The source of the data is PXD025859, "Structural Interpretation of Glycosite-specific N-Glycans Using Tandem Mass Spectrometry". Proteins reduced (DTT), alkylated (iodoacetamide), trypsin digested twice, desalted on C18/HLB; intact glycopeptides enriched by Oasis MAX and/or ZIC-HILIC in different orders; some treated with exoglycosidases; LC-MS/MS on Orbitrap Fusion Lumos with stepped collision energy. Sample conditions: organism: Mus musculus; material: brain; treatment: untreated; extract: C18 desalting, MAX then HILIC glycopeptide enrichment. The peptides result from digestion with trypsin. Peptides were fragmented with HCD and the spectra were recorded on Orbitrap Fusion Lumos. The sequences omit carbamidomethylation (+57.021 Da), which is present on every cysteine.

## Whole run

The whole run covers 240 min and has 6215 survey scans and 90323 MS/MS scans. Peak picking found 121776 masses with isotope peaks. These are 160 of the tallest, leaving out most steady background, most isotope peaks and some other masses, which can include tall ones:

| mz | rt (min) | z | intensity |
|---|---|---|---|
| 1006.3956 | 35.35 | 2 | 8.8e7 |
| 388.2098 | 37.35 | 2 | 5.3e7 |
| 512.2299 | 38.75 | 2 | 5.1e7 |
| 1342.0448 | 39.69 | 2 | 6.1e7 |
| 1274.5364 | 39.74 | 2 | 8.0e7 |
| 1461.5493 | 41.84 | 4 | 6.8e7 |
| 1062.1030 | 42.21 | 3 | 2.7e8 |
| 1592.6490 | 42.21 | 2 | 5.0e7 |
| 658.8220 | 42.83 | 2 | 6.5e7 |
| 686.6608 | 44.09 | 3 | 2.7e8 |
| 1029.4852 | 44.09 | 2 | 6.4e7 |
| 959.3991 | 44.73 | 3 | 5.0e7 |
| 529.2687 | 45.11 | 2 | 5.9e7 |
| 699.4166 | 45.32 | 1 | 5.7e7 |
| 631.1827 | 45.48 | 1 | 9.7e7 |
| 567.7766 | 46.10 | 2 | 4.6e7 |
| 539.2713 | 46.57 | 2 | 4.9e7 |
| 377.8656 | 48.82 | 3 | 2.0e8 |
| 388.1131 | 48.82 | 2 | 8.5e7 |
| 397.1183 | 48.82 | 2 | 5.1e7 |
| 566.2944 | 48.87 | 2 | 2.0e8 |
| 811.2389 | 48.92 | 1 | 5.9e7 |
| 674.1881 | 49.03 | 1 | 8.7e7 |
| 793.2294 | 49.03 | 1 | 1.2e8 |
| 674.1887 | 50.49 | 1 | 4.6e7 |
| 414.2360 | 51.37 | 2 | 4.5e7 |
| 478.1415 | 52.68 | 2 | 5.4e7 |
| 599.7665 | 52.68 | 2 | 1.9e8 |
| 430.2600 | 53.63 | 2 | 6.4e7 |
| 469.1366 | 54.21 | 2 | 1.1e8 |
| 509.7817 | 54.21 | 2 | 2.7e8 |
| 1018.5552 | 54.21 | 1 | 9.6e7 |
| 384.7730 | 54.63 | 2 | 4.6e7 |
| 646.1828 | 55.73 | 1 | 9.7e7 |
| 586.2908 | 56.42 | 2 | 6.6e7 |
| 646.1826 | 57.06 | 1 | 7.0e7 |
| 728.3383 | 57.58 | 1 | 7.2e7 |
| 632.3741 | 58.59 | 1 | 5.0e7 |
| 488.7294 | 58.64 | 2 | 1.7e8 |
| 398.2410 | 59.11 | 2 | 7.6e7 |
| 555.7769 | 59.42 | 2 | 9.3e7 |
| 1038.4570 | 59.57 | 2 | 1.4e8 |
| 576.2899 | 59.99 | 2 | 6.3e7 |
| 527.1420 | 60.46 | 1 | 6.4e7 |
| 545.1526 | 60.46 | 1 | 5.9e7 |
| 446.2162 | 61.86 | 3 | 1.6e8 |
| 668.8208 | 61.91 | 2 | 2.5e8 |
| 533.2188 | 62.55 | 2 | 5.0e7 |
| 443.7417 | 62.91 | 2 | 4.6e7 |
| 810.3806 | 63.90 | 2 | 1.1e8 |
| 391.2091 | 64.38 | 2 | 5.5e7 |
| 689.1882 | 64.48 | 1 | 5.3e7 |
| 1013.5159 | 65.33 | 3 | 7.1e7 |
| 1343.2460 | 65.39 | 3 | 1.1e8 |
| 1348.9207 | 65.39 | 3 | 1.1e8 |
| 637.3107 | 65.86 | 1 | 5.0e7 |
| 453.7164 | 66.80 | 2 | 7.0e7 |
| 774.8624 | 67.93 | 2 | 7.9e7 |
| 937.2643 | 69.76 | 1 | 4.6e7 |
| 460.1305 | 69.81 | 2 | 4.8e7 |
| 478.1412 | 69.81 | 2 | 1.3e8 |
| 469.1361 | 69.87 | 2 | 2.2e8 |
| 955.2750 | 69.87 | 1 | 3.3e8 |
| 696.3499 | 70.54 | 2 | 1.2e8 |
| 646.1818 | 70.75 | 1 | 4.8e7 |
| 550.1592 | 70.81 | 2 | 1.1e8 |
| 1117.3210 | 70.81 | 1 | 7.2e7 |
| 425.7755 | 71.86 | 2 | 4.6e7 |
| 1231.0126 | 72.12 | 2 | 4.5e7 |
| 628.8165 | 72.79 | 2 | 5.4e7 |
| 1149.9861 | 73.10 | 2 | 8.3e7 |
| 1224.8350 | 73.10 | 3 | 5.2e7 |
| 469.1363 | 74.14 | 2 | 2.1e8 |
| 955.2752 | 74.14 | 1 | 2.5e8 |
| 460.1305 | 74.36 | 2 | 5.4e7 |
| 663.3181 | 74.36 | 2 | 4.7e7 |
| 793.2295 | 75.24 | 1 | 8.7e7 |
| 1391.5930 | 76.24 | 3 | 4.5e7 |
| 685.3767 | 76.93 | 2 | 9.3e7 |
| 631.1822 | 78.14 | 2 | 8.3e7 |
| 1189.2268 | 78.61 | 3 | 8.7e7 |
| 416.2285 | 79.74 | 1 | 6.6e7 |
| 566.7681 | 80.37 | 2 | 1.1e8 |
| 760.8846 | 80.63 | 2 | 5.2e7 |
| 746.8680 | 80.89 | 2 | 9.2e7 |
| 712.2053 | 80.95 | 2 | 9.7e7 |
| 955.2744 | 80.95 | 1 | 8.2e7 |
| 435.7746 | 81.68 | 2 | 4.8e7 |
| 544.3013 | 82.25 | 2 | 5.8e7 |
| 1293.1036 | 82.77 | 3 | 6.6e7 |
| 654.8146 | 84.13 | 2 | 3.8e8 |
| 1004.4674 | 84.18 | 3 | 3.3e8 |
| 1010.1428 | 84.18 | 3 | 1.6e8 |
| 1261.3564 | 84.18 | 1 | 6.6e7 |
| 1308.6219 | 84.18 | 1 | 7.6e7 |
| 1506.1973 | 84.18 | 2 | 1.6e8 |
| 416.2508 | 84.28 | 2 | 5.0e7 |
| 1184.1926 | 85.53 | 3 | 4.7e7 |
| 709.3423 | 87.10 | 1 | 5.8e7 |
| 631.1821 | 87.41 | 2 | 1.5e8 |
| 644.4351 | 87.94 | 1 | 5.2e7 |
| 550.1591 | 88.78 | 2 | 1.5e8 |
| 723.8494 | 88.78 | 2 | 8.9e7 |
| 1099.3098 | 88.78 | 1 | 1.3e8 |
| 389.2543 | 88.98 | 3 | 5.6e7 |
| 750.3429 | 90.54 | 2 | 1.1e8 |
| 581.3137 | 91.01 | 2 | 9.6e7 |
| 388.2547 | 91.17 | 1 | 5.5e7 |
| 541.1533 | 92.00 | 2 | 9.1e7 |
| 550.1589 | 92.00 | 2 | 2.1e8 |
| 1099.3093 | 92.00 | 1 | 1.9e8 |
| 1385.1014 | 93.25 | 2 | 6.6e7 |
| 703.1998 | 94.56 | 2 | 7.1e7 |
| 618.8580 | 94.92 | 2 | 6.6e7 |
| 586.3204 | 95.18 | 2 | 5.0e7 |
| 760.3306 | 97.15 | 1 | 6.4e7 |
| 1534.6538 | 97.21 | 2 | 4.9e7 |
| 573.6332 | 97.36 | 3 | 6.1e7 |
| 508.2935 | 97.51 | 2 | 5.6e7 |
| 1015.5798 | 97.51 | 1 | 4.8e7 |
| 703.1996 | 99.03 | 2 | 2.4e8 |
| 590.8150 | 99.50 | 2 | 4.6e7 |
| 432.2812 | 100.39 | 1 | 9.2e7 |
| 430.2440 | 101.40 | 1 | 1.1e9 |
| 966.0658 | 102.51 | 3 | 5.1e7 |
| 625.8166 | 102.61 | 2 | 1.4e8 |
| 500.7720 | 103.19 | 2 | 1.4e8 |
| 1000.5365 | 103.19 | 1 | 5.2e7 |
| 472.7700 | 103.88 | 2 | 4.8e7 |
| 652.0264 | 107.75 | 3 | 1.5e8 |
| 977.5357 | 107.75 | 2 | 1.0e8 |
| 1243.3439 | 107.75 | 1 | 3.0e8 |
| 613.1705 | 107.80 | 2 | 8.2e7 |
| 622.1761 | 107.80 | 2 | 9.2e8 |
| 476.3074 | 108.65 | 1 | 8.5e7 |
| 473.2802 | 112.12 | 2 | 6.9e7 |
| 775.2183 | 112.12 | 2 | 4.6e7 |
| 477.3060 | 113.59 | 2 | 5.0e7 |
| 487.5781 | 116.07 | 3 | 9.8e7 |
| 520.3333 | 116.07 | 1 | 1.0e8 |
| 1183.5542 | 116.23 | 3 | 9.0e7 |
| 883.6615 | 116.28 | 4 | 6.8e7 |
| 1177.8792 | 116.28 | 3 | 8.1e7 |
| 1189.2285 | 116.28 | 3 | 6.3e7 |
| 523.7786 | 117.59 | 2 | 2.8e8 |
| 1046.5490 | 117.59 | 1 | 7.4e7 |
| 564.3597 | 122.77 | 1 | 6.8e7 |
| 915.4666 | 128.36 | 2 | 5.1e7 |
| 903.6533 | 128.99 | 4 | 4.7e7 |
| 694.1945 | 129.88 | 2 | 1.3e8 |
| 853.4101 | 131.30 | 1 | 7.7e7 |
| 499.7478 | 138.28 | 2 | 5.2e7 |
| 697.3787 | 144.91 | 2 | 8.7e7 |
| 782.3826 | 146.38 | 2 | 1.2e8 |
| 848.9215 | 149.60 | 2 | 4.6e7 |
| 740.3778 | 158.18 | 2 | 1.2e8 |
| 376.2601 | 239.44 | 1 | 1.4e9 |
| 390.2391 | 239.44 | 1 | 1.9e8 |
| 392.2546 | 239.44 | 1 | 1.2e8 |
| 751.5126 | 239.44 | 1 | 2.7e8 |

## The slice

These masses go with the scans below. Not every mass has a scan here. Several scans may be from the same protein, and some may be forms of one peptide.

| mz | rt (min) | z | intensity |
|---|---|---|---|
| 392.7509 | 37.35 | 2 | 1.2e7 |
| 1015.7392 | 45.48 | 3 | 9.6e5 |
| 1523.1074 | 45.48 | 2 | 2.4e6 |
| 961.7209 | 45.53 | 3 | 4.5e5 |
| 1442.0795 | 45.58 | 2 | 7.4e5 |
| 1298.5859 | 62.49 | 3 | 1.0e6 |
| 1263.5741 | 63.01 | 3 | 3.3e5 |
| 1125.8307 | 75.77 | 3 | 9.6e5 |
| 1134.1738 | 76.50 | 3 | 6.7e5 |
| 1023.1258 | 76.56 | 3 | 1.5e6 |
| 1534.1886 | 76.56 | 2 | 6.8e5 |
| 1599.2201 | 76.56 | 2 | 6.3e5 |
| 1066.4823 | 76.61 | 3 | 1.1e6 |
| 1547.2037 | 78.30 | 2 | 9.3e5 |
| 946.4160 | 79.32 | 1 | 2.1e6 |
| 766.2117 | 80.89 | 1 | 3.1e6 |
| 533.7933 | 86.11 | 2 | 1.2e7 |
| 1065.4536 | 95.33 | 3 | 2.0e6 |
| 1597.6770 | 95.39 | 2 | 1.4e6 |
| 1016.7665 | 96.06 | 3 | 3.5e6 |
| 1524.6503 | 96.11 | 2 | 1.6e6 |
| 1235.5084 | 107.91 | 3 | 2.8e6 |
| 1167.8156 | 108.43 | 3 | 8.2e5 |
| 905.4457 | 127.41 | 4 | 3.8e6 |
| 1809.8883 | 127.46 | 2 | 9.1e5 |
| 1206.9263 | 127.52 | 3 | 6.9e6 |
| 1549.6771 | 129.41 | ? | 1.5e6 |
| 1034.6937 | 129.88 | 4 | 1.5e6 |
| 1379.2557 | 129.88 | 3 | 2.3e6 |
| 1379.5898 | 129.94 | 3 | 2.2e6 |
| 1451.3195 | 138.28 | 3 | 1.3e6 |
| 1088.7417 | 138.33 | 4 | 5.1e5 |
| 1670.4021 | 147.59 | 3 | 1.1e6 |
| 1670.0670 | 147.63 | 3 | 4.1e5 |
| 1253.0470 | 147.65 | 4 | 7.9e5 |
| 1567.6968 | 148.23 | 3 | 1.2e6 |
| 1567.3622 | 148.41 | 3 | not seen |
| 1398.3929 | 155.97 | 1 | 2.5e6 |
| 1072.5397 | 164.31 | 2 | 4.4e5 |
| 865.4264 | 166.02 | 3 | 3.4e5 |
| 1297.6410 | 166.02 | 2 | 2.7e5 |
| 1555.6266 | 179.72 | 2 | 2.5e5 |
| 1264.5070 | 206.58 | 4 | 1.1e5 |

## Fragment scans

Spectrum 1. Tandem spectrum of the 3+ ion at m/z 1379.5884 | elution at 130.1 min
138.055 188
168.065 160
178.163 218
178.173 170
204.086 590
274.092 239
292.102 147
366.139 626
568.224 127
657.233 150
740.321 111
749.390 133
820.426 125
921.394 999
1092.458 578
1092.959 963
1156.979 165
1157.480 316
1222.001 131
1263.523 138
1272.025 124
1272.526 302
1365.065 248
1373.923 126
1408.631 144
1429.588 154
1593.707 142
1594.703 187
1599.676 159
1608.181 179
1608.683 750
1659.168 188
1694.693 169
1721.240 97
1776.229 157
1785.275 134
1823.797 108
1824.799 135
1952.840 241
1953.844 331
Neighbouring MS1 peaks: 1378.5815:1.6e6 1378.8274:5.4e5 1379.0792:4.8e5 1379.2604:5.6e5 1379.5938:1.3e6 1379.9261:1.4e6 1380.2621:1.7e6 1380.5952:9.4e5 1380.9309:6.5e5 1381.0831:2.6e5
Candidate peptides: {"LMEVLYASDEQEGQTEEPEAEEQ[+0.9840]AHDQQPQQQEEY": "low", "LMEVLYASDEQEGQTEEPEAEEQAHDQQ[+0.9840]PQQQEEY": "very low", "LMEVLYASDEQEGQTEEPEAEEQAHDQ[+0.9840]QPQQQEEY": "very low", "LMEVLYASDEQEGQ[+0.9840]TEEPEAEEQAHDQQPQQQEEY": "very low"}
Too few site-determining ions to place the modification firmly.
Peak identities (top candidate):
y4	568.224
internal PQQQEE	740.321
b6	749.390
b7	820.426
y7	921.394
y18²⁺	1092.959
y19²⁺	1157.480
y20²⁺	1222.001
y21-H2O²⁺	1263.523
y21²⁺	1272.526
y23²⁺	1365.065
p-NH3³⁺	1373.923
b12	1408.631
y11	1429.588
b14	1593.707
b14 13C	1594.703
b28-H2O²⁺	1599.676
b28²⁺	1608.683
y28²⁺	1659.168
y29²⁺	1694.693
b30²⁺	1721.240
y30²⁺	1776.229
b31²⁺	1785.275
b16	1823.797
b16 13C	1824.799
b17	1952.840
b17 13C	1953.844

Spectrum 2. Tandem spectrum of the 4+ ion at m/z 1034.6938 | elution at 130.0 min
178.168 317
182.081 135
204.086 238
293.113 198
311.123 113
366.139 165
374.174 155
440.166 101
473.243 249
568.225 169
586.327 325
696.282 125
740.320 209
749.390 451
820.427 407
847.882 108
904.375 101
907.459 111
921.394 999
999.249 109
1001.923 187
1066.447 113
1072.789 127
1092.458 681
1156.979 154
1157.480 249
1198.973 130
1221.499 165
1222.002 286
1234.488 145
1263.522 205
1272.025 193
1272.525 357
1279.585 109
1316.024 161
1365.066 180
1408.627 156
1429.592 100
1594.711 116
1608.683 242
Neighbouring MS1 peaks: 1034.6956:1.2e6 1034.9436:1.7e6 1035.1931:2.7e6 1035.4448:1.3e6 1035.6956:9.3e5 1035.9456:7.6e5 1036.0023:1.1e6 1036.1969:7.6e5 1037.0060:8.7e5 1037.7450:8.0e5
Candidate peptides: {"LMEVLYASDEQEGQTEEPEAEEQAHDQQPQQQEEY": "very high"}
Peak identities:
y1	182.081
y2-H2O	293.113
y2	311.123
b3	374.174
y3	440.166
b4	473.243
y4	568.225
b5	586.327
y5	696.282
internal PQQQEE	740.320
b6	749.390
b7	820.427
y7-NH3	904.375
b8	907.459
y7	921.394
y18²⁺	1092.458
y19²⁺	1156.979
y19²⁺ 13C	1157.480
y20²⁺	1221.499
y20²⁺ 13C	1222.002
y21-NH3²⁺	1263.522
y21²⁺	1272.025
y21²⁺ 13C	1272.525
b11	1279.585
b12	1408.627
y11	1429.592

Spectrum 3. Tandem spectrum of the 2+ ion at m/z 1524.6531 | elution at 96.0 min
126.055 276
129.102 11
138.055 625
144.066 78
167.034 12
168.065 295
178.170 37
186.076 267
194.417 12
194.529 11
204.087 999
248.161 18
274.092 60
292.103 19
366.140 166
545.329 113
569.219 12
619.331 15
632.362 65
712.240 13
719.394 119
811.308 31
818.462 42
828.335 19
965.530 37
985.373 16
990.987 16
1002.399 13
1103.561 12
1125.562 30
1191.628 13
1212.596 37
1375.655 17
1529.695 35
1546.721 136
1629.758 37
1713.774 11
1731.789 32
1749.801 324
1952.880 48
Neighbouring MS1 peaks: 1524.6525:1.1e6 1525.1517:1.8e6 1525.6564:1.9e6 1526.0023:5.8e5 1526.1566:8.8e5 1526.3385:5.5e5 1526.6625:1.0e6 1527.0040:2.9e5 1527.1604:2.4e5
Candidate peptides: {"GNYSCFVSSPSITK plus an N-glycan near 1502 Da; its composition is open": "high"}
Peak identities:
y1-H2O	129.102
ox HexNAc fragment	138.055
ox HexNAc fragment	144.066
ox HexNAc-2H2O	168.065
ox HexNAc-H2O	186.076
ox HexNAc	204.087
y2	248.161
ox HexHexNAc	366.140
y5	545.329
y6	632.362
b6-NH3	712.240
y7	719.394
b7-NH3	811.308
y8	818.462
b7	828.335
y9	965.530
b9-NH3	985.373
b9	1002.399
y10	1125.562
y11	1212.596
y12	1375.655
Y0	1546.721
Y1	1749.801
Y2	1952.880

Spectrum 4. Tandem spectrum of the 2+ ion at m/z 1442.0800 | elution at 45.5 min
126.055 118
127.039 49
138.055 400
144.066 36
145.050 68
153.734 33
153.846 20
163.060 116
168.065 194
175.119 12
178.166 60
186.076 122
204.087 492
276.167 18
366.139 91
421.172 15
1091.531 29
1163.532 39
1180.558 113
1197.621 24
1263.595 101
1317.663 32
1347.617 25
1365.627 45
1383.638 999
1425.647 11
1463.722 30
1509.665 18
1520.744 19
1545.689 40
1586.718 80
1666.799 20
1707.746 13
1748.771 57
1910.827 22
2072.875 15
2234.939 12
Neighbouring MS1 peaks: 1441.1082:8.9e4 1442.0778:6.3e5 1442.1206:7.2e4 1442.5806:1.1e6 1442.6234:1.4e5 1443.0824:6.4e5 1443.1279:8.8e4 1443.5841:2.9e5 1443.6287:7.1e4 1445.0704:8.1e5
Candidate peptides: {"YEQLQN[+1702.5813]ETR": "high"}
Peak identities:
ox HexNAc fragment	138.055
ox HexNAc fragment	144.066
ox HexNAc-2H2O	168.065
y1	175.119
ox HexNAc-H2O	186.076
ox HexNAc	204.087
y2	276.167
ox HexHexNAc	366.139
b3	421.172
Y0	1180.558
Y1	1383.638
Y2	1586.718
Y3	1748.771
Y4	1910.827
Y5	2072.875

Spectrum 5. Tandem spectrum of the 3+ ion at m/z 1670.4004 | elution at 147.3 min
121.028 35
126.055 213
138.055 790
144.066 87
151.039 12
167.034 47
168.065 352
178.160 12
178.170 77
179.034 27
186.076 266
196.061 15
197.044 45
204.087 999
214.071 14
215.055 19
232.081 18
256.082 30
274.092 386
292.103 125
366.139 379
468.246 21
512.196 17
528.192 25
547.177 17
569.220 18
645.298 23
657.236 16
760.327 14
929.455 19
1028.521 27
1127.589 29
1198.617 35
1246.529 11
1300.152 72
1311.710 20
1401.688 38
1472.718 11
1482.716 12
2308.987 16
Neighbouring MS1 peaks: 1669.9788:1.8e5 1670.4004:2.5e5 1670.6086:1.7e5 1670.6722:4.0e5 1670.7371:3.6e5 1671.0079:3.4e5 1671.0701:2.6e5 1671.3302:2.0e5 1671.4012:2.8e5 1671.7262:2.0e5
Candidate peptides: {"YIITWDHVVALSNESTVTGYK carrying about 2612 Da of N-glycan of unsettled composition, taking the precursor as the M+1 isotope peak": "high"}
Peak identities:
ox HexNAc fragment	138.055
ox HexNAc fragment	144.066
ox HexNAc-2H2O	168.065
ox HexNAc-H2O	186.076
ox HexNAc	204.087
ox NeuAc-H2O	274.092
ox NeuAc	292.103
ox HexHexNAc	366.139
y4	468.246
ox HexHexNAcFuc	512.196
ox Hex2HexNAc	528.192
ox HexHexNAcNeuAc	657.236
b7	929.455
b8	1028.521
b9	1127.589
b10	1198.617
Y1²⁺	1300.152
b11	1311.710
Y2²⁺	1401.688
Y3²⁺	1482.716

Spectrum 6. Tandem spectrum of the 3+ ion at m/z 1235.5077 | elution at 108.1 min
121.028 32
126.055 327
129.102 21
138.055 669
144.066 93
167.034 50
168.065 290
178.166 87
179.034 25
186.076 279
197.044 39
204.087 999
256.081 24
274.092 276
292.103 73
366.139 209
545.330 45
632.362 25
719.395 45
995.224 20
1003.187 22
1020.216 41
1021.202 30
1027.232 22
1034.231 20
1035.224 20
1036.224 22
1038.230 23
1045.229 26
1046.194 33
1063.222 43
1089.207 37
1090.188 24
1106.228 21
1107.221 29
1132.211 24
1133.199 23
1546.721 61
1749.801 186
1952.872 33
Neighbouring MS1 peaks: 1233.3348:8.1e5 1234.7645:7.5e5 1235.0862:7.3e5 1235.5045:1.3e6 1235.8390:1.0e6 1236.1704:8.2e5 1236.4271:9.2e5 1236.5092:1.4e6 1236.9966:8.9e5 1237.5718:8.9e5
Candidate peptides: {"GN[+2157.7830]YSCFVSSPSITK": "high"}
Peak identities:
y1-H2O	129.102
ox HexNAc fragment	138.055
ox HexNAc fragment	144.066
ox HexNAc-2H2O	168.065
ox HexNAc-H2O	186.076
ox HexNAc	204.087
ox NeuAc-H2O	274.092
ox NeuAc	292.103
ox HexHexNAc	366.139
y5	545.330
y6	632.362
y7	719.395
Y0	1546.721
Y1	1749.801
Y2	1952.872

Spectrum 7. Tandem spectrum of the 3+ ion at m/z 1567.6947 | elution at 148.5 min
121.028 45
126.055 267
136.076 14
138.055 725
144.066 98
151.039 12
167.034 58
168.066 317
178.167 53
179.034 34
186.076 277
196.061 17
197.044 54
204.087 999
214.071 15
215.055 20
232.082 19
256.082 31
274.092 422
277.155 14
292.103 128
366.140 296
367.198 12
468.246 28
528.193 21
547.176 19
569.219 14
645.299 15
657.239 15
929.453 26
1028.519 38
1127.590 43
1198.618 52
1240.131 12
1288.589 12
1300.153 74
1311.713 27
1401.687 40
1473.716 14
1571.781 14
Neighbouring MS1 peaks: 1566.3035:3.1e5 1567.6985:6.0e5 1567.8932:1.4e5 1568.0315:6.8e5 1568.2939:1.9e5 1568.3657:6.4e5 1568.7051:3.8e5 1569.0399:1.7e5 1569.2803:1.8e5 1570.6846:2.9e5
Candidate peptides: {"YIITWDHVVALSNESTVTGYK carrying about 2305 Da of N-glycan of unsettled composition": "high"}
Peak identities:
Y immonium	136.076
ox HexNAc fragment	138.055
ox HexNAc fragment	144.066
ox HexNAc-2H2O	168.066
ox HexNAc-H2O	186.076
ox HexNAc	204.087
b2	277.155
ox HexHexNAc	366.140
y3	367.198
y4	468.246
ox Hex2HexNAc	528.193
b7	929.453
b8	1028.519
b9	1127.590
b10	1198.618
Y1²⁺	1300.153
b11	1311.713
Y2²⁺	1401.687

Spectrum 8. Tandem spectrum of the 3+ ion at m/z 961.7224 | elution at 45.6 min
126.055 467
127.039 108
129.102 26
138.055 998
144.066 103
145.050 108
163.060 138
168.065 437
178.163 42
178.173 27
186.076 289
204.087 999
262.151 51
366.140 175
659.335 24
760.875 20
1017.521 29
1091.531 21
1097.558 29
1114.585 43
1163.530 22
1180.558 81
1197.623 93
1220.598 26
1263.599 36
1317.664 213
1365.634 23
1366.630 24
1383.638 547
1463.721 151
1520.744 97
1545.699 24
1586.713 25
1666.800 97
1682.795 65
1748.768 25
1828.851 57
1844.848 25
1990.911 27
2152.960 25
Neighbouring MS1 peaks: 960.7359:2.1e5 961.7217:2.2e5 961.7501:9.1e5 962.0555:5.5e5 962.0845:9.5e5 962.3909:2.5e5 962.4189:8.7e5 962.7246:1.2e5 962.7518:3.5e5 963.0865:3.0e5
Candidate peptides: unassigned

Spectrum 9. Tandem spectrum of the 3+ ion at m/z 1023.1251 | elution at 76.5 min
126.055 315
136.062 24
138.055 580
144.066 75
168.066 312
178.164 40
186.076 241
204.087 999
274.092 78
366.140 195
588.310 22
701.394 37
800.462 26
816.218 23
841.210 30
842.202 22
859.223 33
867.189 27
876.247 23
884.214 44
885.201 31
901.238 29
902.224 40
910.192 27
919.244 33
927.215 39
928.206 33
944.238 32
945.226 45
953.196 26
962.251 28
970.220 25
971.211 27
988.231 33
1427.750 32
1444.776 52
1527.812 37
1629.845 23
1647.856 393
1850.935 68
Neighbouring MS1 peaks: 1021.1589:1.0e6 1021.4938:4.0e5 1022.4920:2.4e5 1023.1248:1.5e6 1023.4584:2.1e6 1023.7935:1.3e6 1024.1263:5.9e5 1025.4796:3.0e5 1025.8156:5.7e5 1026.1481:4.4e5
Candidate peptides: {"ANSTGTLVITNPTR carrying about 1623 Da of N-glycan of unsettled composition": "high"}
Peak identities:
ox HexNAc fragment	138.055
ox HexNAc fragment	144.066
ox HexNAc-2H2O	168.066
ox HexNAc-H2O	186.076
ox HexNAc	204.087
ox HexHexNAc	366.140
y5	588.310
y6	701.394
y7	800.462
Y0	1444.776
Y1	1647.856
Y2	1850.935

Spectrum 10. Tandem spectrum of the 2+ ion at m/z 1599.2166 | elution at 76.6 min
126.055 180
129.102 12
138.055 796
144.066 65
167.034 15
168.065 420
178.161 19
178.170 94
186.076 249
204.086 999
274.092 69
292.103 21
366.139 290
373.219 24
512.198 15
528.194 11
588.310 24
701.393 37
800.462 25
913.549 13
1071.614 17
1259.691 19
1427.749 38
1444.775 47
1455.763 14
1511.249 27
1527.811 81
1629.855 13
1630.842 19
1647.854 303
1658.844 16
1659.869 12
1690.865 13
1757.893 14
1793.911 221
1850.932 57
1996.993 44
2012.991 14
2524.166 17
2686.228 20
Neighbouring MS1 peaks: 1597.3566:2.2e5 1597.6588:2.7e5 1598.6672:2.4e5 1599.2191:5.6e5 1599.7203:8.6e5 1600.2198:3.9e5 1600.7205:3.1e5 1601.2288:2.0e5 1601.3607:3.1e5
Candidate peptides: {"ANSTGTLVITNPTR with an N-glycan of about 1753 Da, composition not settled": "high"}
Peak identities:
ox HexNAc fragment	138.055
ox HexNAc fragment	144.066
ox HexNAc-2H2O	168.065
ox HexNAc-H2O	186.076
ox HexNAc	204.086
ox HexHexNAc	366.139
y3	373.219
ox HexHexNAcFuc	512.198
ox Hex2HexNAc	528.194
y5	588.310
y6	701.393
y7	800.462
y8	913.549
y10	1071.614
y12	1259.691
Y0	1444.775
Y1	1647.854
Y1+Fuc	1793.911
Y2	1850.932
Y2+Fuc	1996.993
Y3	2012.991

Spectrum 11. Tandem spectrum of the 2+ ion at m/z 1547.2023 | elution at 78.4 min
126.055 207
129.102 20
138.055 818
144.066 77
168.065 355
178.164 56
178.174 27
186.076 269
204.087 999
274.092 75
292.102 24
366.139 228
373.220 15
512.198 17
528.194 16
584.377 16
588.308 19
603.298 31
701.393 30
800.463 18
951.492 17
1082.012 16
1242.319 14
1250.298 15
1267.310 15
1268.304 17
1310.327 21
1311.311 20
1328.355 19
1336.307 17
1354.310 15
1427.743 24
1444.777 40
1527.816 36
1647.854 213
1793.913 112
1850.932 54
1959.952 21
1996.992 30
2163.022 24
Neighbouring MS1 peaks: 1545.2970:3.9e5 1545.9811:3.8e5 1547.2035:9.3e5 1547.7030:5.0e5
Candidate peptides: {"ANSTGTLVITNPTR with an N-glycan of about 1648 Da, composition not settled, taking the precursor as the M+1 isotope peak": "high"}
Peak identities:
ox HexNAc fragment	138.055
ox HexNAc fragment	144.066
ox HexNAc-2H2O	168.065
ox HexNAc-H2O	186.076
ox HexNAc	204.087
ox HexHexNAc	366.139
y3	373.220
ox HexHexNAcFuc	512.198
ox Hex2HexNAc	528.194
y5	588.308
y6	701.393
y7	800.463
Y0	1444.777
Y1	1647.854
Y1+Fuc	1793.913
Y2	1850.932
Y2+Fuc	1996.992

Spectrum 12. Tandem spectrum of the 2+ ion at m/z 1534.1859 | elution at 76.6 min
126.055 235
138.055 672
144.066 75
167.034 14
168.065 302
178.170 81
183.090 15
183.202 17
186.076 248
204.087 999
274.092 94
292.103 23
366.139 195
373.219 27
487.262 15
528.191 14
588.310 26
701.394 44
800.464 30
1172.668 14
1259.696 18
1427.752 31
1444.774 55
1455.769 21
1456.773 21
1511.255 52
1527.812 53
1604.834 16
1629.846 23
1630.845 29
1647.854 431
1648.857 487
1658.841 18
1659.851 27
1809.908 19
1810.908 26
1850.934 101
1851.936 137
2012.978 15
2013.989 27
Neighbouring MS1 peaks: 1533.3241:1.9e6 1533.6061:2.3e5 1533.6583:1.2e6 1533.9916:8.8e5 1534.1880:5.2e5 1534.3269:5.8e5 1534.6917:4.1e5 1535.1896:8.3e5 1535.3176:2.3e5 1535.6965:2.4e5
Candidate peptides: {"ANSTGTLVITNPTR with an N-glycan of about 1623 Da, composition not settled": "high"}
Peak identities:
ox HexNAc fragment	138.055
ox HexNAc fragment	144.066
ox HexNAc-2H2O	168.065
ox HexNAc-H2O	186.076
ox HexNAc	204.087
ox HexHexNAc	366.139
y3	373.219
y4	487.262
ox Hex2HexNAc	528.191
y5	588.310
y6	701.394
y7	800.464
y11	1172.668
y12	1259.696
Y0	1444.774
Y1	1647.854
Y1 13C	1648.857
Y2	1850.934
Y2 13C	1851.936
Y3	2012.978
Y3 13C	2013.989

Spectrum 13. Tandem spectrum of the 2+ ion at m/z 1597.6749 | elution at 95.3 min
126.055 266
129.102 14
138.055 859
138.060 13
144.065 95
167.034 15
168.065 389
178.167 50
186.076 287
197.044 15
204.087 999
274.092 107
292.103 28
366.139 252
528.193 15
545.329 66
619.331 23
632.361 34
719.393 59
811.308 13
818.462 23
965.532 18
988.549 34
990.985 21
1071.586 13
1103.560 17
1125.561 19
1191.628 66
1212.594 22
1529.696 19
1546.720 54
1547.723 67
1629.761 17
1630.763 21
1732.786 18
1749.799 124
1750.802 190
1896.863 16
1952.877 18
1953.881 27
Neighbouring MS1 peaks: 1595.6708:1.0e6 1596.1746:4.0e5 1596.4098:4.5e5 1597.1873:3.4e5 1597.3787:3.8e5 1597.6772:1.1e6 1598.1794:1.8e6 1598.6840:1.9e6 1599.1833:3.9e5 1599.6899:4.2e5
Candidate peptides: {"GNYSCFVSSPSITK, glycosylated (about 1648 Da of glycan, composition uncertain)": "high"}
Peak identities:
y1-H2O	129.102
ox HexNAc fragment	138.055
ox HexNAc fragment	144.065
ox HexNAc-2H2O	168.065
ox HexNAc-H2O	186.076
ox HexNAc	204.087
ox HexHexNAc	366.139
ox Hex2HexNAc	528.193
y5	545.329
y6	632.361
y7	719.393
b7-NH3	811.308
y8	818.462
y9	965.532
y10	1125.561
y11	1212.594
Y0	1546.720
Y0 13C	1547.723
Y1	1749.799
Y1 13C	1750.802
Y2	1952.877
Y2 13C	1953.881

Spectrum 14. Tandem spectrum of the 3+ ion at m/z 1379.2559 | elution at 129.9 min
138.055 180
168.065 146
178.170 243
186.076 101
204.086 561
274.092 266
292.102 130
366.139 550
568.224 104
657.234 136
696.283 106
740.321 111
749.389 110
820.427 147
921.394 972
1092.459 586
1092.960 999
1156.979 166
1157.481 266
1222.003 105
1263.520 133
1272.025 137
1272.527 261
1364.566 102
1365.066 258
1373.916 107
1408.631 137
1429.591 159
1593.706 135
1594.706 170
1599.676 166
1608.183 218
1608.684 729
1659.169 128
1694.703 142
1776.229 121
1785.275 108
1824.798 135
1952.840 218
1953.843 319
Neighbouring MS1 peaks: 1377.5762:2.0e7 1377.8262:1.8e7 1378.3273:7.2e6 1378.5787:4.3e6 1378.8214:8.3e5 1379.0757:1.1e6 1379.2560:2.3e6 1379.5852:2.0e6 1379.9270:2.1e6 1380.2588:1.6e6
Same neutral mass as scan 2, at another charge and at about the same time. Recurring here: scan 2's b12, y4, y5, y7, y11, y18²⁺, y19²⁺ and y21²⁺.
Candidate peptides: {"LMEVLYASDEQEGQTEEPEAEEQAHDQQPQQQEEY": "high"}
Peak identities:
y4	568.224
y5	696.283
internal PQQQEE	740.321
b6	749.389
b7	820.427
y7	921.394
y18²⁺	1092.459
y18²⁺ 13C	1092.960
y19²⁺	1156.979
y19²⁺ 13C	1157.481
y21-NH3²⁺	1263.520
y21²⁺	1272.025
y21²⁺ 13C	1272.527
y23²⁺	1364.566
y23²⁺ 13C	1365.066
b12	1408.631
y11	1429.591
b14	1593.706
b14 13C	1594.706
b28-NH3²⁺	1599.676
b28²⁺	1608.183
b28²⁺ 13C	1608.684
b17	1952.840
b17 13C	1953.843

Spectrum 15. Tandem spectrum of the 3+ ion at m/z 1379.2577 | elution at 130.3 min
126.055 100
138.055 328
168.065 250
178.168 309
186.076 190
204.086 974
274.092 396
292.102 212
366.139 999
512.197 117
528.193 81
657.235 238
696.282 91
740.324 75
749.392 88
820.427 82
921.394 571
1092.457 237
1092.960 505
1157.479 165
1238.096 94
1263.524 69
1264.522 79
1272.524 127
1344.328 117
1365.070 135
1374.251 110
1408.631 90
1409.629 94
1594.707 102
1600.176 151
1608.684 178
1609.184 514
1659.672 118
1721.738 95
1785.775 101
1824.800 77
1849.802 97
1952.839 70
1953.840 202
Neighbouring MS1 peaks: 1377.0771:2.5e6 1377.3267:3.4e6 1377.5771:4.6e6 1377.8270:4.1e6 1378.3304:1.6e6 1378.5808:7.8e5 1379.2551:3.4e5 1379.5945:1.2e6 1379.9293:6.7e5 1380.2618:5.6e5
The same neutral mass as scan 2, in a different charge state and at about the same time. The peaks in common include scan 2's b6, b7, b12, y5, y7 and y18²⁺.
Candidate peptides: {"LMEVLYASDEQEGQTEEPEAEEQAHDQQPQQQEEY": "low"}
Peak identities:
y5	696.282
b6	749.392
b7	820.427
y7	921.394
y18²⁺	1092.457
y18²⁺ 13C	1092.960
b12	1408.631
b12 13C	1409.629
b17	1952.839

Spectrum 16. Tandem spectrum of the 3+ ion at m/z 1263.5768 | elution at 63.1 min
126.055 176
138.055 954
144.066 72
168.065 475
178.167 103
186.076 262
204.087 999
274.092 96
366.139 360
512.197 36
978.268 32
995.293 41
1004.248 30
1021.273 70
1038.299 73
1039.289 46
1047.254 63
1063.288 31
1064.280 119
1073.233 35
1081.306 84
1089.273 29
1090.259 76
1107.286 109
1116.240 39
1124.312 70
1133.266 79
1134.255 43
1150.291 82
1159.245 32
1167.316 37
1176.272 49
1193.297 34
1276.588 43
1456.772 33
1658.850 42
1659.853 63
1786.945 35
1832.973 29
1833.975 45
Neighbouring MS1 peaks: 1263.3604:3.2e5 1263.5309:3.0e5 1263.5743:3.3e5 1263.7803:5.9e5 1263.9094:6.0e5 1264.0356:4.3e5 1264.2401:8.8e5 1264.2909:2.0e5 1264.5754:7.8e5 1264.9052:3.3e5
Candidate peptides: not identified

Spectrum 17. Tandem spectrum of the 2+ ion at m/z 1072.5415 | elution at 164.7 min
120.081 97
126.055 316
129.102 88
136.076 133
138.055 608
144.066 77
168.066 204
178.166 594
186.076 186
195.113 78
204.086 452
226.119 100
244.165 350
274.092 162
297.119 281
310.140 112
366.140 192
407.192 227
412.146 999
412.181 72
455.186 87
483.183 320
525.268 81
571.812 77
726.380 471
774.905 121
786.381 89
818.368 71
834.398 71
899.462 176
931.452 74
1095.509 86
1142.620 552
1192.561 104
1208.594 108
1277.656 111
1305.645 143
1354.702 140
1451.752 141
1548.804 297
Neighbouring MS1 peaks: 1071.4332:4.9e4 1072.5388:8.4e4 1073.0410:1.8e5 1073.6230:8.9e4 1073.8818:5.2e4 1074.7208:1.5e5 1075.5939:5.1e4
Candidate peptides: {"[-17.0265]-QGQDAIPPPDPGEQIFNLPK": "high"}
Peak identities:
F immonium	120.081
y1-H2O	129.102
internal PP	195.113
y2	244.165
b3	297.119
internal PPD	310.140
internal PPPD	407.192
b4	412.146
internal PGEQ	412.181
a5	455.186
b5	483.183
internal PGEQI	525.268
y10²⁺	571.812
y13²⁺	726.380
y14²⁺	774.905
y10	1142.620
y12	1354.702
y13	1451.752
y14	1548.804

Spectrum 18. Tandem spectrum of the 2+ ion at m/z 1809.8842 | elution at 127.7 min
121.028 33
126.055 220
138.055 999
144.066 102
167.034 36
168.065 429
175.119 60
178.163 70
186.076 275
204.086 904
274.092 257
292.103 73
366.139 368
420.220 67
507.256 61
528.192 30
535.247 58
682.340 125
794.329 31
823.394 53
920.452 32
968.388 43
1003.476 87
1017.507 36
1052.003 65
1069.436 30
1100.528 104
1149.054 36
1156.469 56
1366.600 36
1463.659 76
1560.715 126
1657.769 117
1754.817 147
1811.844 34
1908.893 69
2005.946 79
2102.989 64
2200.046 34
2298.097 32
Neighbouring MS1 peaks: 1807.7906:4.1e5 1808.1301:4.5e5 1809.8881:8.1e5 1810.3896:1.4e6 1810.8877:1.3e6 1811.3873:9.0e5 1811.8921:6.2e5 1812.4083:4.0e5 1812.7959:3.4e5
Candidate peptides: {"ELSGLPSGPSVGSGPPPPPPGPPPPPISTSSGSDDSASR": "high"}
Peak identities:
y1	175.119
y4	420.220
y5	535.247
y8	794.329
y10	968.388
y21²⁺	1003.476
y22²⁺	1052.003
y11	1069.436
y23²⁺	1100.528
y24²⁺	1149.054
y12	1156.469
y14	1366.600
y15	1463.659
y16	1560.715
y17	1657.769
y18	1754.817
y19	1811.844
y20	1908.893
y21	2005.946
y22	2102.989
y23	2200.046

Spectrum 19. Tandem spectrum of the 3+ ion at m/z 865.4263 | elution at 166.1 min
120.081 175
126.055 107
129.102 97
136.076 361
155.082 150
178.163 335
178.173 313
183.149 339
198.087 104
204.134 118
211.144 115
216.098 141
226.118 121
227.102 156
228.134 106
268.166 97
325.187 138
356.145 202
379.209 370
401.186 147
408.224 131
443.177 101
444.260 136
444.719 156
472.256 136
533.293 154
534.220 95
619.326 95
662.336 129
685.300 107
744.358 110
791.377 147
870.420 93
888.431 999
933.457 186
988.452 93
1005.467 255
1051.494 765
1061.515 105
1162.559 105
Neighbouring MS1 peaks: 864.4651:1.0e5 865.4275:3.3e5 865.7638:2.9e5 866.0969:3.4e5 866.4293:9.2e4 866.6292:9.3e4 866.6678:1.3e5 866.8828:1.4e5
Candidate peptides: {"GFGPIFEEQPINTIYPEESLEGK": "high"}
Peak identities:
F immonium	120.081
y1-H2O	129.102
Y immonium	136.076
internal GP	155.082
internal PI-CO	183.149
internal NT-H2O	198.087
y2	204.134
internal PI	211.144
internal NT	216.098
internal QP	226.118
internal PE	227.102
internal IN	228.134
internal GPI	268.166
internal PIN	325.187
internal PEE	356.145
internal PEES	443.177
a5	444.260
y8²⁺	444.719
b5	472.256
y5	533.293
internal FEEQ	534.220
b6	619.326
y6	662.336
internal PEESLE	685.300
internal PIFEEQ	744.358
y7	791.377
y8-H2O	870.420
y8	888.431
b9	1005.467
y9	1051.494

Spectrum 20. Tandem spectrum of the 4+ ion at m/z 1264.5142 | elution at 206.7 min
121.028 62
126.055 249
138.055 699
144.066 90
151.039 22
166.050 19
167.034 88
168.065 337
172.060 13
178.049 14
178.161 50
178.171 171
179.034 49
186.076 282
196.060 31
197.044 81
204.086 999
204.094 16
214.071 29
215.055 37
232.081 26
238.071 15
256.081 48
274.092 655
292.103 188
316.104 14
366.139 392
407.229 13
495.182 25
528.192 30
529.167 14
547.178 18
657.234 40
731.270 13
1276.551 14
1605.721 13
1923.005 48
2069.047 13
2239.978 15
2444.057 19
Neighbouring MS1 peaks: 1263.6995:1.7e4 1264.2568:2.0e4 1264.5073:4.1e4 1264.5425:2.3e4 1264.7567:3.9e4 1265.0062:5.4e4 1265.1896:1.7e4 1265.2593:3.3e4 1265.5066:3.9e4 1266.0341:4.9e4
Candidate peptides: not identified

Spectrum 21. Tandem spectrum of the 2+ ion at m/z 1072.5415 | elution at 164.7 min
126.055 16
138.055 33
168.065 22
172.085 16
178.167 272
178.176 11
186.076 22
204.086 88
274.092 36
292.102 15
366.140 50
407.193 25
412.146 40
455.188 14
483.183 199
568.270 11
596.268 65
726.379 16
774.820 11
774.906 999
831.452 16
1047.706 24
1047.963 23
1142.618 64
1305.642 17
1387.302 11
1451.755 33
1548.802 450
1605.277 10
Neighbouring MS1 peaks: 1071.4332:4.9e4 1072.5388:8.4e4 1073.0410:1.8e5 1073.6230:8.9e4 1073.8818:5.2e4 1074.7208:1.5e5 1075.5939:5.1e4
The same precursor as scan 17 and at about the same time. Recurring here: that scan's b4, b5, y10, y13, y13²⁺, y14 and y14²⁺.
Candidate peptides: {"[-17.0265]-QGQDAIPPPDPGEQIFNLPK": "high"}
Peak identities:
internal PPPD	407.193
b4	412.146
a5	455.188
b5	483.183
a6	568.270
b6	596.268
y13²⁺	726.379
y14²⁺	774.906
y15²⁺	831.452
y10	1142.618
y13	1451.755
y14	1548.802

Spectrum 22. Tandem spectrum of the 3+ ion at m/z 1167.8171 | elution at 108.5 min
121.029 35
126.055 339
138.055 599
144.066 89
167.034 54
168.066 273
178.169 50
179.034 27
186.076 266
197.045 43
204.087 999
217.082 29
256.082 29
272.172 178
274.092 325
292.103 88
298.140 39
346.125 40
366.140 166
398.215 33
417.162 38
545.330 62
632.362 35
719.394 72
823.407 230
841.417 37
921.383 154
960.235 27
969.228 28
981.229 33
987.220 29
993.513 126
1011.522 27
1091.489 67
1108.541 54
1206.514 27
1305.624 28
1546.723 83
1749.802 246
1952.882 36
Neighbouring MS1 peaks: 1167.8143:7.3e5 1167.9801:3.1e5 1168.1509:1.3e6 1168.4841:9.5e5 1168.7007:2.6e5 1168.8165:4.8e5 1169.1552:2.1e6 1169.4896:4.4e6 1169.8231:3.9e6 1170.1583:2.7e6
Candidate peptides: {"GN[+1954.7036]YSCFVSSPSITK": "high"}
Peak identities:
ox HexNAc fragment	138.055
ox HexNAc fragment	144.066
ox HexNAc-2H2O	168.066
ox HexNAc-H2O	186.076
ox HexNAc	204.087
ox NeuAc-H2O	274.092
ox NeuAc	292.103
ox HexHexNAc	366.140
y5	545.330
y6	632.362
y7	719.394
y10-NH3	1108.541
Y0	1546.723
Y1	1749.802
Y2	1952.882

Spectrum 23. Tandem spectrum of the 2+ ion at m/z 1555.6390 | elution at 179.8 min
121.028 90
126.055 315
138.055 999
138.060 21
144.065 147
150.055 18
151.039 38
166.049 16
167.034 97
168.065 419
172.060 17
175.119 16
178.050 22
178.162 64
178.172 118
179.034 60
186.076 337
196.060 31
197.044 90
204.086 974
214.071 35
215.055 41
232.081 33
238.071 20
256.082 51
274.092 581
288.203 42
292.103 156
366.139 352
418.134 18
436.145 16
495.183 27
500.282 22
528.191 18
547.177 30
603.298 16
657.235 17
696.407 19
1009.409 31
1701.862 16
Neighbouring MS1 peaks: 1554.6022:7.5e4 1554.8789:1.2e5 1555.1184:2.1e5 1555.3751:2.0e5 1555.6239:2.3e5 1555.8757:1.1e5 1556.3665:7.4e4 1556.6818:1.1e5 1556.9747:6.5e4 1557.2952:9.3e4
Candidate peptides: not identified

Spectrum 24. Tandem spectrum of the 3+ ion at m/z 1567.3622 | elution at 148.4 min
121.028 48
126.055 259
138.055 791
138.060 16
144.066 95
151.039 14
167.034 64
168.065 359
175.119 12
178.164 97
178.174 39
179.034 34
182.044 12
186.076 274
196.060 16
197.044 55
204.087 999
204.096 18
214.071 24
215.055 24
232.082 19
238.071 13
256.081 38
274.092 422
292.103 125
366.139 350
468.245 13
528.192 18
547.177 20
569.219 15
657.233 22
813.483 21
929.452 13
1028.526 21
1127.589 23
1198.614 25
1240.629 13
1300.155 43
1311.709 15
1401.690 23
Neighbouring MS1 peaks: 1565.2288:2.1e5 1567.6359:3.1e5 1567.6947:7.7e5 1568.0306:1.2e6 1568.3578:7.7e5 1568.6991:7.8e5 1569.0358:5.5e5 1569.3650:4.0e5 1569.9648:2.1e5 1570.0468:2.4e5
Candidate peptides: {"YIITWDHVVALSNESTVTGYK carrying about 2304 Da of N-glycan of unsettled composition": "high"}
Peak identities:
ox HexNAc fragment	138.055
ox HexNAc fragment	144.066
ox HexNAc-2H2O	168.065
ox HexNAc-H2O	186.076
ox HexNAc	204.087
ox NeuAc-H2O	274.092
ox NeuAc	292.103
ox HexHexNAc	366.139
y4	468.245
ox Hex2HexNAc	528.192
ox HexHexNAcNeuAc	657.233
b7	929.452
b8	1028.526
b9	1127.589
Y1²⁺	1300.155
b11	1311.709
Y2²⁺	1401.690

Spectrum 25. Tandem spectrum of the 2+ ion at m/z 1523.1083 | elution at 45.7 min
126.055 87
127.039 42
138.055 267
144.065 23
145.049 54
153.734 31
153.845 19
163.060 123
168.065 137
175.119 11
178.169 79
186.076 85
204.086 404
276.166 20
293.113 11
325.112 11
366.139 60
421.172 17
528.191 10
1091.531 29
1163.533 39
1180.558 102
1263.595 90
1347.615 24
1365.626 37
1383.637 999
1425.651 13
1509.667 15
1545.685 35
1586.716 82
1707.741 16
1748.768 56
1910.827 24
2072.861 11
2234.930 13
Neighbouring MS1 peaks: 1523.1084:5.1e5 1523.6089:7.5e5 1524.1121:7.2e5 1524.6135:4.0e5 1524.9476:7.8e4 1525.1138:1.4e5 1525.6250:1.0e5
Candidate peptides: {"YEQLQN[+1864.6342]ETR": "high"}
Peak identities:
ox HexNAc fragment	138.055
ox HexNAc fragment	144.065
ox HexNAc-2H2O	168.065
y1	175.119
ox HexNAc-H2O	186.076
ox HexNAc	204.086
y2	276.166
b2	293.113
ox HexHexNAc	366.139
b3	421.172
ox Hex2HexNAc	528.191
Y0	1180.558
Y1	1383.637
Y2	1586.716
Y3	1748.768
Y4	1910.827
Y5	2072.861

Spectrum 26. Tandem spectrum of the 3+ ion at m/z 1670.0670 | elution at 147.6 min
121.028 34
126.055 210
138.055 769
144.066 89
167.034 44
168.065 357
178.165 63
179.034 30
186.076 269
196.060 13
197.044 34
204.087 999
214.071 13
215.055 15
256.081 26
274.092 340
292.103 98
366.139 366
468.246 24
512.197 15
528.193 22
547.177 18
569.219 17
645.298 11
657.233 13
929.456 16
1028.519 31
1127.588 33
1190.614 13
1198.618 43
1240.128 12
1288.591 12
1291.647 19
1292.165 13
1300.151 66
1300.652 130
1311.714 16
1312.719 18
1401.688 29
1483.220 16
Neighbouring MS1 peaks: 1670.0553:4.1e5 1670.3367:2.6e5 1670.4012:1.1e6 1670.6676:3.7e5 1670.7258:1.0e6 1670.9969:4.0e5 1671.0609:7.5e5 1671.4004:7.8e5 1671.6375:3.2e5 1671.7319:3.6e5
Candidate peptides: {"YIITWDHVVALSNESTVTGYK with an N-glycan of about 2612 Da, composition not settled": "high"}
Peak identities:
ox HexNAc fragment	138.055
ox HexNAc fragment	144.066
ox HexNAc-2H2O	168.065
ox HexNAc-H2O	186.076
ox HexNAc	204.087
ox NeuAc-H2O	274.092
ox NeuAc	292.103
ox HexHexNAc	366.139
y4	468.246
ox HexHexNAcFuc	512.197
ox Hex2HexNAc	528.193
ox HexHexNAcNeuAc	657.233
b7	929.456
b8	1028.519
b9	1127.588
b10	1198.618
Y1²⁺	1300.151
Y1²⁺ 13C	1300.652
b11	1311.714
b11 13C	1312.719
Y2²⁺	1401.688

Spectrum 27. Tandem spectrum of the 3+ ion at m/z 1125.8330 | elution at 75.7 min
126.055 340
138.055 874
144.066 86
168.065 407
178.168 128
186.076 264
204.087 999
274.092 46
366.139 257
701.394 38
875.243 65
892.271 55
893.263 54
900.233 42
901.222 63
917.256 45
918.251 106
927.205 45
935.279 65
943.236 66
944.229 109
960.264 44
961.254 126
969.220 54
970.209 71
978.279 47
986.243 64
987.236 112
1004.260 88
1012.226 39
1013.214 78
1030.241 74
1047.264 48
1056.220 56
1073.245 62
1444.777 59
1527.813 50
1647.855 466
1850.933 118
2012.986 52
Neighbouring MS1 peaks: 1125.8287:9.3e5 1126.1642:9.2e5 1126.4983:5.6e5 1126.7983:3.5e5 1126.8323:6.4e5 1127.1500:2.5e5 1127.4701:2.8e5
Candidate peptides: not identified

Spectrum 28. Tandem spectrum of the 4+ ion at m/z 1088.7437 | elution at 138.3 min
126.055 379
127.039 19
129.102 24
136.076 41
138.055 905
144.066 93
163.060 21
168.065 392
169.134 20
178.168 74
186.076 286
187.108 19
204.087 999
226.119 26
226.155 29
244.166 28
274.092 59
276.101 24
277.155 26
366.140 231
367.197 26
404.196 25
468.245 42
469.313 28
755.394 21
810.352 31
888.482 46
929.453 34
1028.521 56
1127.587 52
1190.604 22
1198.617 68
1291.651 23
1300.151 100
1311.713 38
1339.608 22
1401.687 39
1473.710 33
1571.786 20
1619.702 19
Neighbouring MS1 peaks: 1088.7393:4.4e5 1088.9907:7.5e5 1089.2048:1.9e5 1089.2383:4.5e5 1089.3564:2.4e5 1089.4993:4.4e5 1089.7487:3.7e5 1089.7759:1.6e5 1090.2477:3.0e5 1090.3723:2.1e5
Candidate peptides: {"YIITWDHVVALSNESTVTGYK carrying about 1956 Da of N-glycan of unsettled composition": "high"}
Peak identities:
y1-H2O	129.102
Y immonium	136.076
ox HexNAc fragment	138.055
ox HexNAc fragment	144.066
ox HexNAc-2H2O	168.065
ox HexNAc-H2O	186.076
ox HexNAc	204.087
b2	277.155
ox HexHexNAc	366.140
y3	367.197
y4	468.245
y7	755.394
b7	929.453
b8	1028.521
b9	1127.587
b10	1198.617
Y1²⁺	1300.151
b11	1311.713
Y2²⁺	1401.687

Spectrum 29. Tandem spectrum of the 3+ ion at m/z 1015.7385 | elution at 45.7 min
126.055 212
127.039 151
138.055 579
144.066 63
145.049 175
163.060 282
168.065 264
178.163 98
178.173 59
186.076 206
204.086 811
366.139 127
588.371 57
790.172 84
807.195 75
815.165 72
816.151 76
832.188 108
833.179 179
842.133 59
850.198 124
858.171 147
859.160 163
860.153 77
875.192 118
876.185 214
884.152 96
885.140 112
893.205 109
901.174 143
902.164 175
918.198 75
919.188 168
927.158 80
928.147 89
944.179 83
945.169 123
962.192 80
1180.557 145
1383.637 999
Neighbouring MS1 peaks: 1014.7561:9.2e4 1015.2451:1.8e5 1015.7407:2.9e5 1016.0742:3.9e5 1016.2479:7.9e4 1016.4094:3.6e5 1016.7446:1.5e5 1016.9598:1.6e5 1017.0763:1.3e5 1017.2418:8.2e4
Candidate peptides: unidentified

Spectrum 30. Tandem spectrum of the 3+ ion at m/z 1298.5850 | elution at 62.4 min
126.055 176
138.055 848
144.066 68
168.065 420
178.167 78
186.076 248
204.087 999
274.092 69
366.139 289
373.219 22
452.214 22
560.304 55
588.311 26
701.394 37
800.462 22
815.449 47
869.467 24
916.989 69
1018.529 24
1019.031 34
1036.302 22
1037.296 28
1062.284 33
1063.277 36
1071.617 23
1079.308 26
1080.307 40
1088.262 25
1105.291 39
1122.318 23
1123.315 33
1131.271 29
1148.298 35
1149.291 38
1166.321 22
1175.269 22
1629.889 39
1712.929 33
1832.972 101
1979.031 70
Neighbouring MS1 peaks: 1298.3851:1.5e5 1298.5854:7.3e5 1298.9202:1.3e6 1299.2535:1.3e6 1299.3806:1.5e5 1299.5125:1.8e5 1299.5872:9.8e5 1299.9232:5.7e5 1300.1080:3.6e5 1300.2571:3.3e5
Candidate peptides: {"GKANSTGTLVITNPTR, glycosylated (about 2264 Da of glycan, composition uncertain)": "high"}
Peak identities:
ox HexNAc fragment	138.055
ox HexNAc fragment	144.066
ox HexNAc-2H2O	168.065
ox HexNAc-H2O	186.076
ox HexNAc	204.087
ox HexHexNAc	366.139
y3	373.219
y5	588.311
y6	701.394
y7	800.462
Y0²⁺	815.449
Y1²⁺	916.989
Y2²⁺	1018.529
Y2²⁺ 13C	1019.031
y10	1071.617
Y0	1629.889
Y1	1832.972
Y1+Fuc	1979.031

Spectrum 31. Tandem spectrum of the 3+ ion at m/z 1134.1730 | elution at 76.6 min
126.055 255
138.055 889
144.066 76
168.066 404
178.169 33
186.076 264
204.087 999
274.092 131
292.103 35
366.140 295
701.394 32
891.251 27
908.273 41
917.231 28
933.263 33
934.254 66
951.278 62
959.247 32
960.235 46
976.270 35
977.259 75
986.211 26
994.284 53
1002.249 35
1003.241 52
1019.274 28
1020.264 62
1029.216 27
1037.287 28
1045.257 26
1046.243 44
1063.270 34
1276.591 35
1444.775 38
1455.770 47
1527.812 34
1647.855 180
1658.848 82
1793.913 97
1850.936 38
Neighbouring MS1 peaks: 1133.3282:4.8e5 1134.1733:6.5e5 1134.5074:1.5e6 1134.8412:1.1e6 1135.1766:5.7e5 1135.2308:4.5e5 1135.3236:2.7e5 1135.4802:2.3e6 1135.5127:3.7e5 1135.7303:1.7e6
Candidate peptides: no reliable match

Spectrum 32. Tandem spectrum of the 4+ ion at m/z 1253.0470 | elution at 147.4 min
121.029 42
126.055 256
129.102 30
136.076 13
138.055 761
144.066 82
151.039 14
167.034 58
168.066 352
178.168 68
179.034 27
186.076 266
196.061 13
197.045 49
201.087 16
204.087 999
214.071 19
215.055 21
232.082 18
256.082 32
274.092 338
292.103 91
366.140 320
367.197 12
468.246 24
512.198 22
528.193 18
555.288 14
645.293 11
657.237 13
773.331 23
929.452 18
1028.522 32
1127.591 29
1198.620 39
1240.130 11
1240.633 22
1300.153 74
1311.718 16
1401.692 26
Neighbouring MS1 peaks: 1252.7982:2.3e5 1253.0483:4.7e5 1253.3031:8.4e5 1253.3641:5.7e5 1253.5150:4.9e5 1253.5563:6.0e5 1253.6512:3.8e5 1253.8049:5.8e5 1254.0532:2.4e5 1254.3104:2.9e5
Candidate peptides: {"YIITWDHVVALSNESTVTGYK carrying about 2612 Da of N-glycan of unsettled composition, taking the precursor as the M+1 isotope peak": "high"}
Peak identities:
y1-H2O	129.102
Y immonium	136.076
ox HexNAc fragment	138.055
ox HexNAc fragment	144.066
ox HexNAc-2H2O	168.066
ox HexNAc-H2O	186.076
ox HexNAc	204.087
ox NeuAc-H2O	274.092
ox NeuAc	292.103
ox HexHexNAc	366.140
y3	367.197
y4	468.246
ox HexHexNAcFuc	512.198
ox Hex2HexNAc	528.193
b9-H2O²⁺	555.288
ox HexHexNAcNeuAc	657.237
b7	929.452
b8	1028.522
b9	1127.591
b10	1198.620
Y1²⁺	1300.153
b11	1311.718
Y2²⁺	1401.692

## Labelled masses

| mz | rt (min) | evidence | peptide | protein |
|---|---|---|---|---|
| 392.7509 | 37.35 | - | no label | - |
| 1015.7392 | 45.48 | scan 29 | no label | - |
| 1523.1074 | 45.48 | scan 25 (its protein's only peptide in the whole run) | YEQLQN[+1864.6342]ETR | Acp2 (rests on one peptide) |
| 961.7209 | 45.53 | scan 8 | no label | - |
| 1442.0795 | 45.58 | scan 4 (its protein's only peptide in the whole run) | YEQLQN[+1702.5813]ETR | Acp2 (rests on one peptide) |
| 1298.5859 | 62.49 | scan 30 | GKANSTGTLVITNPTR, glycosylated (about 2264 Da of glycan, composition uncertain) | Cntn1 |
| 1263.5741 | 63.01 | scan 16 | no label | - |
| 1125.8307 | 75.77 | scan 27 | no label | - |
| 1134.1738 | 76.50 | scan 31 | no label | - |
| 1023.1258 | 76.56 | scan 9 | ANSTGTLVITNPTR plus an N-glycan near 1623 Da; its composition is open | Cntn1 |
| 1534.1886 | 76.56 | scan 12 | ANSTGTLVITNPTR with an N-glycan of about 1623 Da, composition not settled | Cntn1 |
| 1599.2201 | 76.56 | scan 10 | ANSTGTLVITNPTR with an N-glycan of about 1753 Da, composition not settled | Cntn1 |
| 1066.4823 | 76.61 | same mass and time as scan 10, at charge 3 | ANSTGTLVITNPTR plus an N-glycan near 1753 Da; its composition is open | Cntn1 |
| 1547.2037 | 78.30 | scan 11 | ANSTGTLVITNPTR with an N-glycan of about 1648 Da, composition not settled, taking the precursor as the M+1 isotope peak | Cntn1 |
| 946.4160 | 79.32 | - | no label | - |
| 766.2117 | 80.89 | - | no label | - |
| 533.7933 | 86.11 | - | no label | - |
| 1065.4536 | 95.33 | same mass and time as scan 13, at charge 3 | GNYSCFVSSPSITK, glycosylated (about 1648 Da of glycan, composition uncertain) | Cntn1 |
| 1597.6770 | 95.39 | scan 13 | GNYSCFVSSPSITK, glycosylated (about 1648 Da of glycan, composition uncertain) | Cntn1 |
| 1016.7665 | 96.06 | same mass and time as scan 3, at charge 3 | GNYSCFVSSPSITK plus an N-glycan near 1502 Da; its composition is open | Cntn1 |
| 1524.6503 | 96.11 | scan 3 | GNYSCFVSSPSITK with an N-glycan of about 1502 Da, composition not settled | Cntn1 |
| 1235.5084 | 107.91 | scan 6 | GN[+2157.7830]YSCFVSSPSITK | Cntn1 |
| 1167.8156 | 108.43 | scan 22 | GN[+1954.7036]YSCFVSSPSITK | Cntn1 |
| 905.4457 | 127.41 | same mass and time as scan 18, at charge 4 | ELSGLPSGPSVGSGPPPPPPGPPPPPISTSSGSDDSASR | Cap1 |
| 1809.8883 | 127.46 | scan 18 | ELSGLPSGPSVGSGPPPPPPGPPPPPISTSSGSDDSASR | Cap1 |
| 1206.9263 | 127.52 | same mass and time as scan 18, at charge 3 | ELSGLPSGPSVGSGPPPPPPGPPPPPISTSSGSDDSASR | Cap1 |
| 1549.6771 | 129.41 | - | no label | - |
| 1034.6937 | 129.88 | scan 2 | LMEVLYASDEQEGQTEEPEAEEQAHDQQPQQQEEY | Mapre2 |
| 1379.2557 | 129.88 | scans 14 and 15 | LMEVLYASDEQEGQTEEPEAEEQAHDQQPQQQEEY | Mapre2 |
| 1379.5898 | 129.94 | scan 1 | LMEVLYASDEQEGQTEEPEAEEQ[+0.9840]AHDQQPQQQEEY (only a guess) | Mapre2, if the peptide is right |
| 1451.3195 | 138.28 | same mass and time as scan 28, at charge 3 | YIITWDHVVALSNESTVTGYK carrying about 1956 Da of N-glycan of unsettled composition | Cntn1 |
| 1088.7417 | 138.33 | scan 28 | YIITWDHVVALSNESTVTGYK, glycosylated (about 1956 Da of glycan, composition uncertain) | Cntn1 |
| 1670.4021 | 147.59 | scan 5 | YIITWDHVVALSNESTVTGYK with an N-glycan of about 2612 Da, composition not settled, taking the precursor as the M+1 isotope peak | Cntn1 |
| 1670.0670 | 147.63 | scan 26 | YIITWDHVVALSNESTVTGYK, glycosylated (about 2612 Da of glycan, composition uncertain) | Cntn1 |
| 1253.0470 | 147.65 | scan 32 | YIITWDHVVALSNESTVTGYK with an N-glycan of about 2612 Da, composition not settled, taking the precursor as the M+1 isotope peak | Cntn1 |
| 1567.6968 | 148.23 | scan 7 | YIITWDHVVALSNESTVTGYK, glycosylated (about 2305 Da of glycan, composition uncertain) | Cntn1 |
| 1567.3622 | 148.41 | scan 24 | YIITWDHVVALSNESTVTGYK plus an N-glycan near 2304 Da; its composition is open | Cntn1 |
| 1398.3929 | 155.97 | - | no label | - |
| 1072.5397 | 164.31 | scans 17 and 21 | [-17.0265]-QGQDAIPPPDPGEQIFNLPK | Mapre2 |
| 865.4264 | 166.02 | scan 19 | GFGPIFEEQPINTIYPEESLEGK | Cntn1 |
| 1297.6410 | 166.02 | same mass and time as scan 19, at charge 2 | GFGPIFEEQPINTIYPEESLEGK | Cntn1 |
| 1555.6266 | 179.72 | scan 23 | no label | - |
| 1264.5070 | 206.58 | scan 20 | no label | - |

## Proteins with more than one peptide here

- Scans 2, 14, 17 and 21: 2 peptides of Microtubule-associated protein RP/EB family member 2 (Mapre2, Q8R001). These scans cover residues 173-192 and 292-326 of its 326 residues. Scans 1 and 15 may belong here too.
- Scans 3, 5, 6, 7, 9, 10, 11, 12, 13, 19, 22, 24, 26, 28, 30 and 32: 5 peptides of Contactin-1 (Cntn1, P12960). These scans cover residues 38-60, 207-220, 491-506 and 923-943 of its 1020 residues.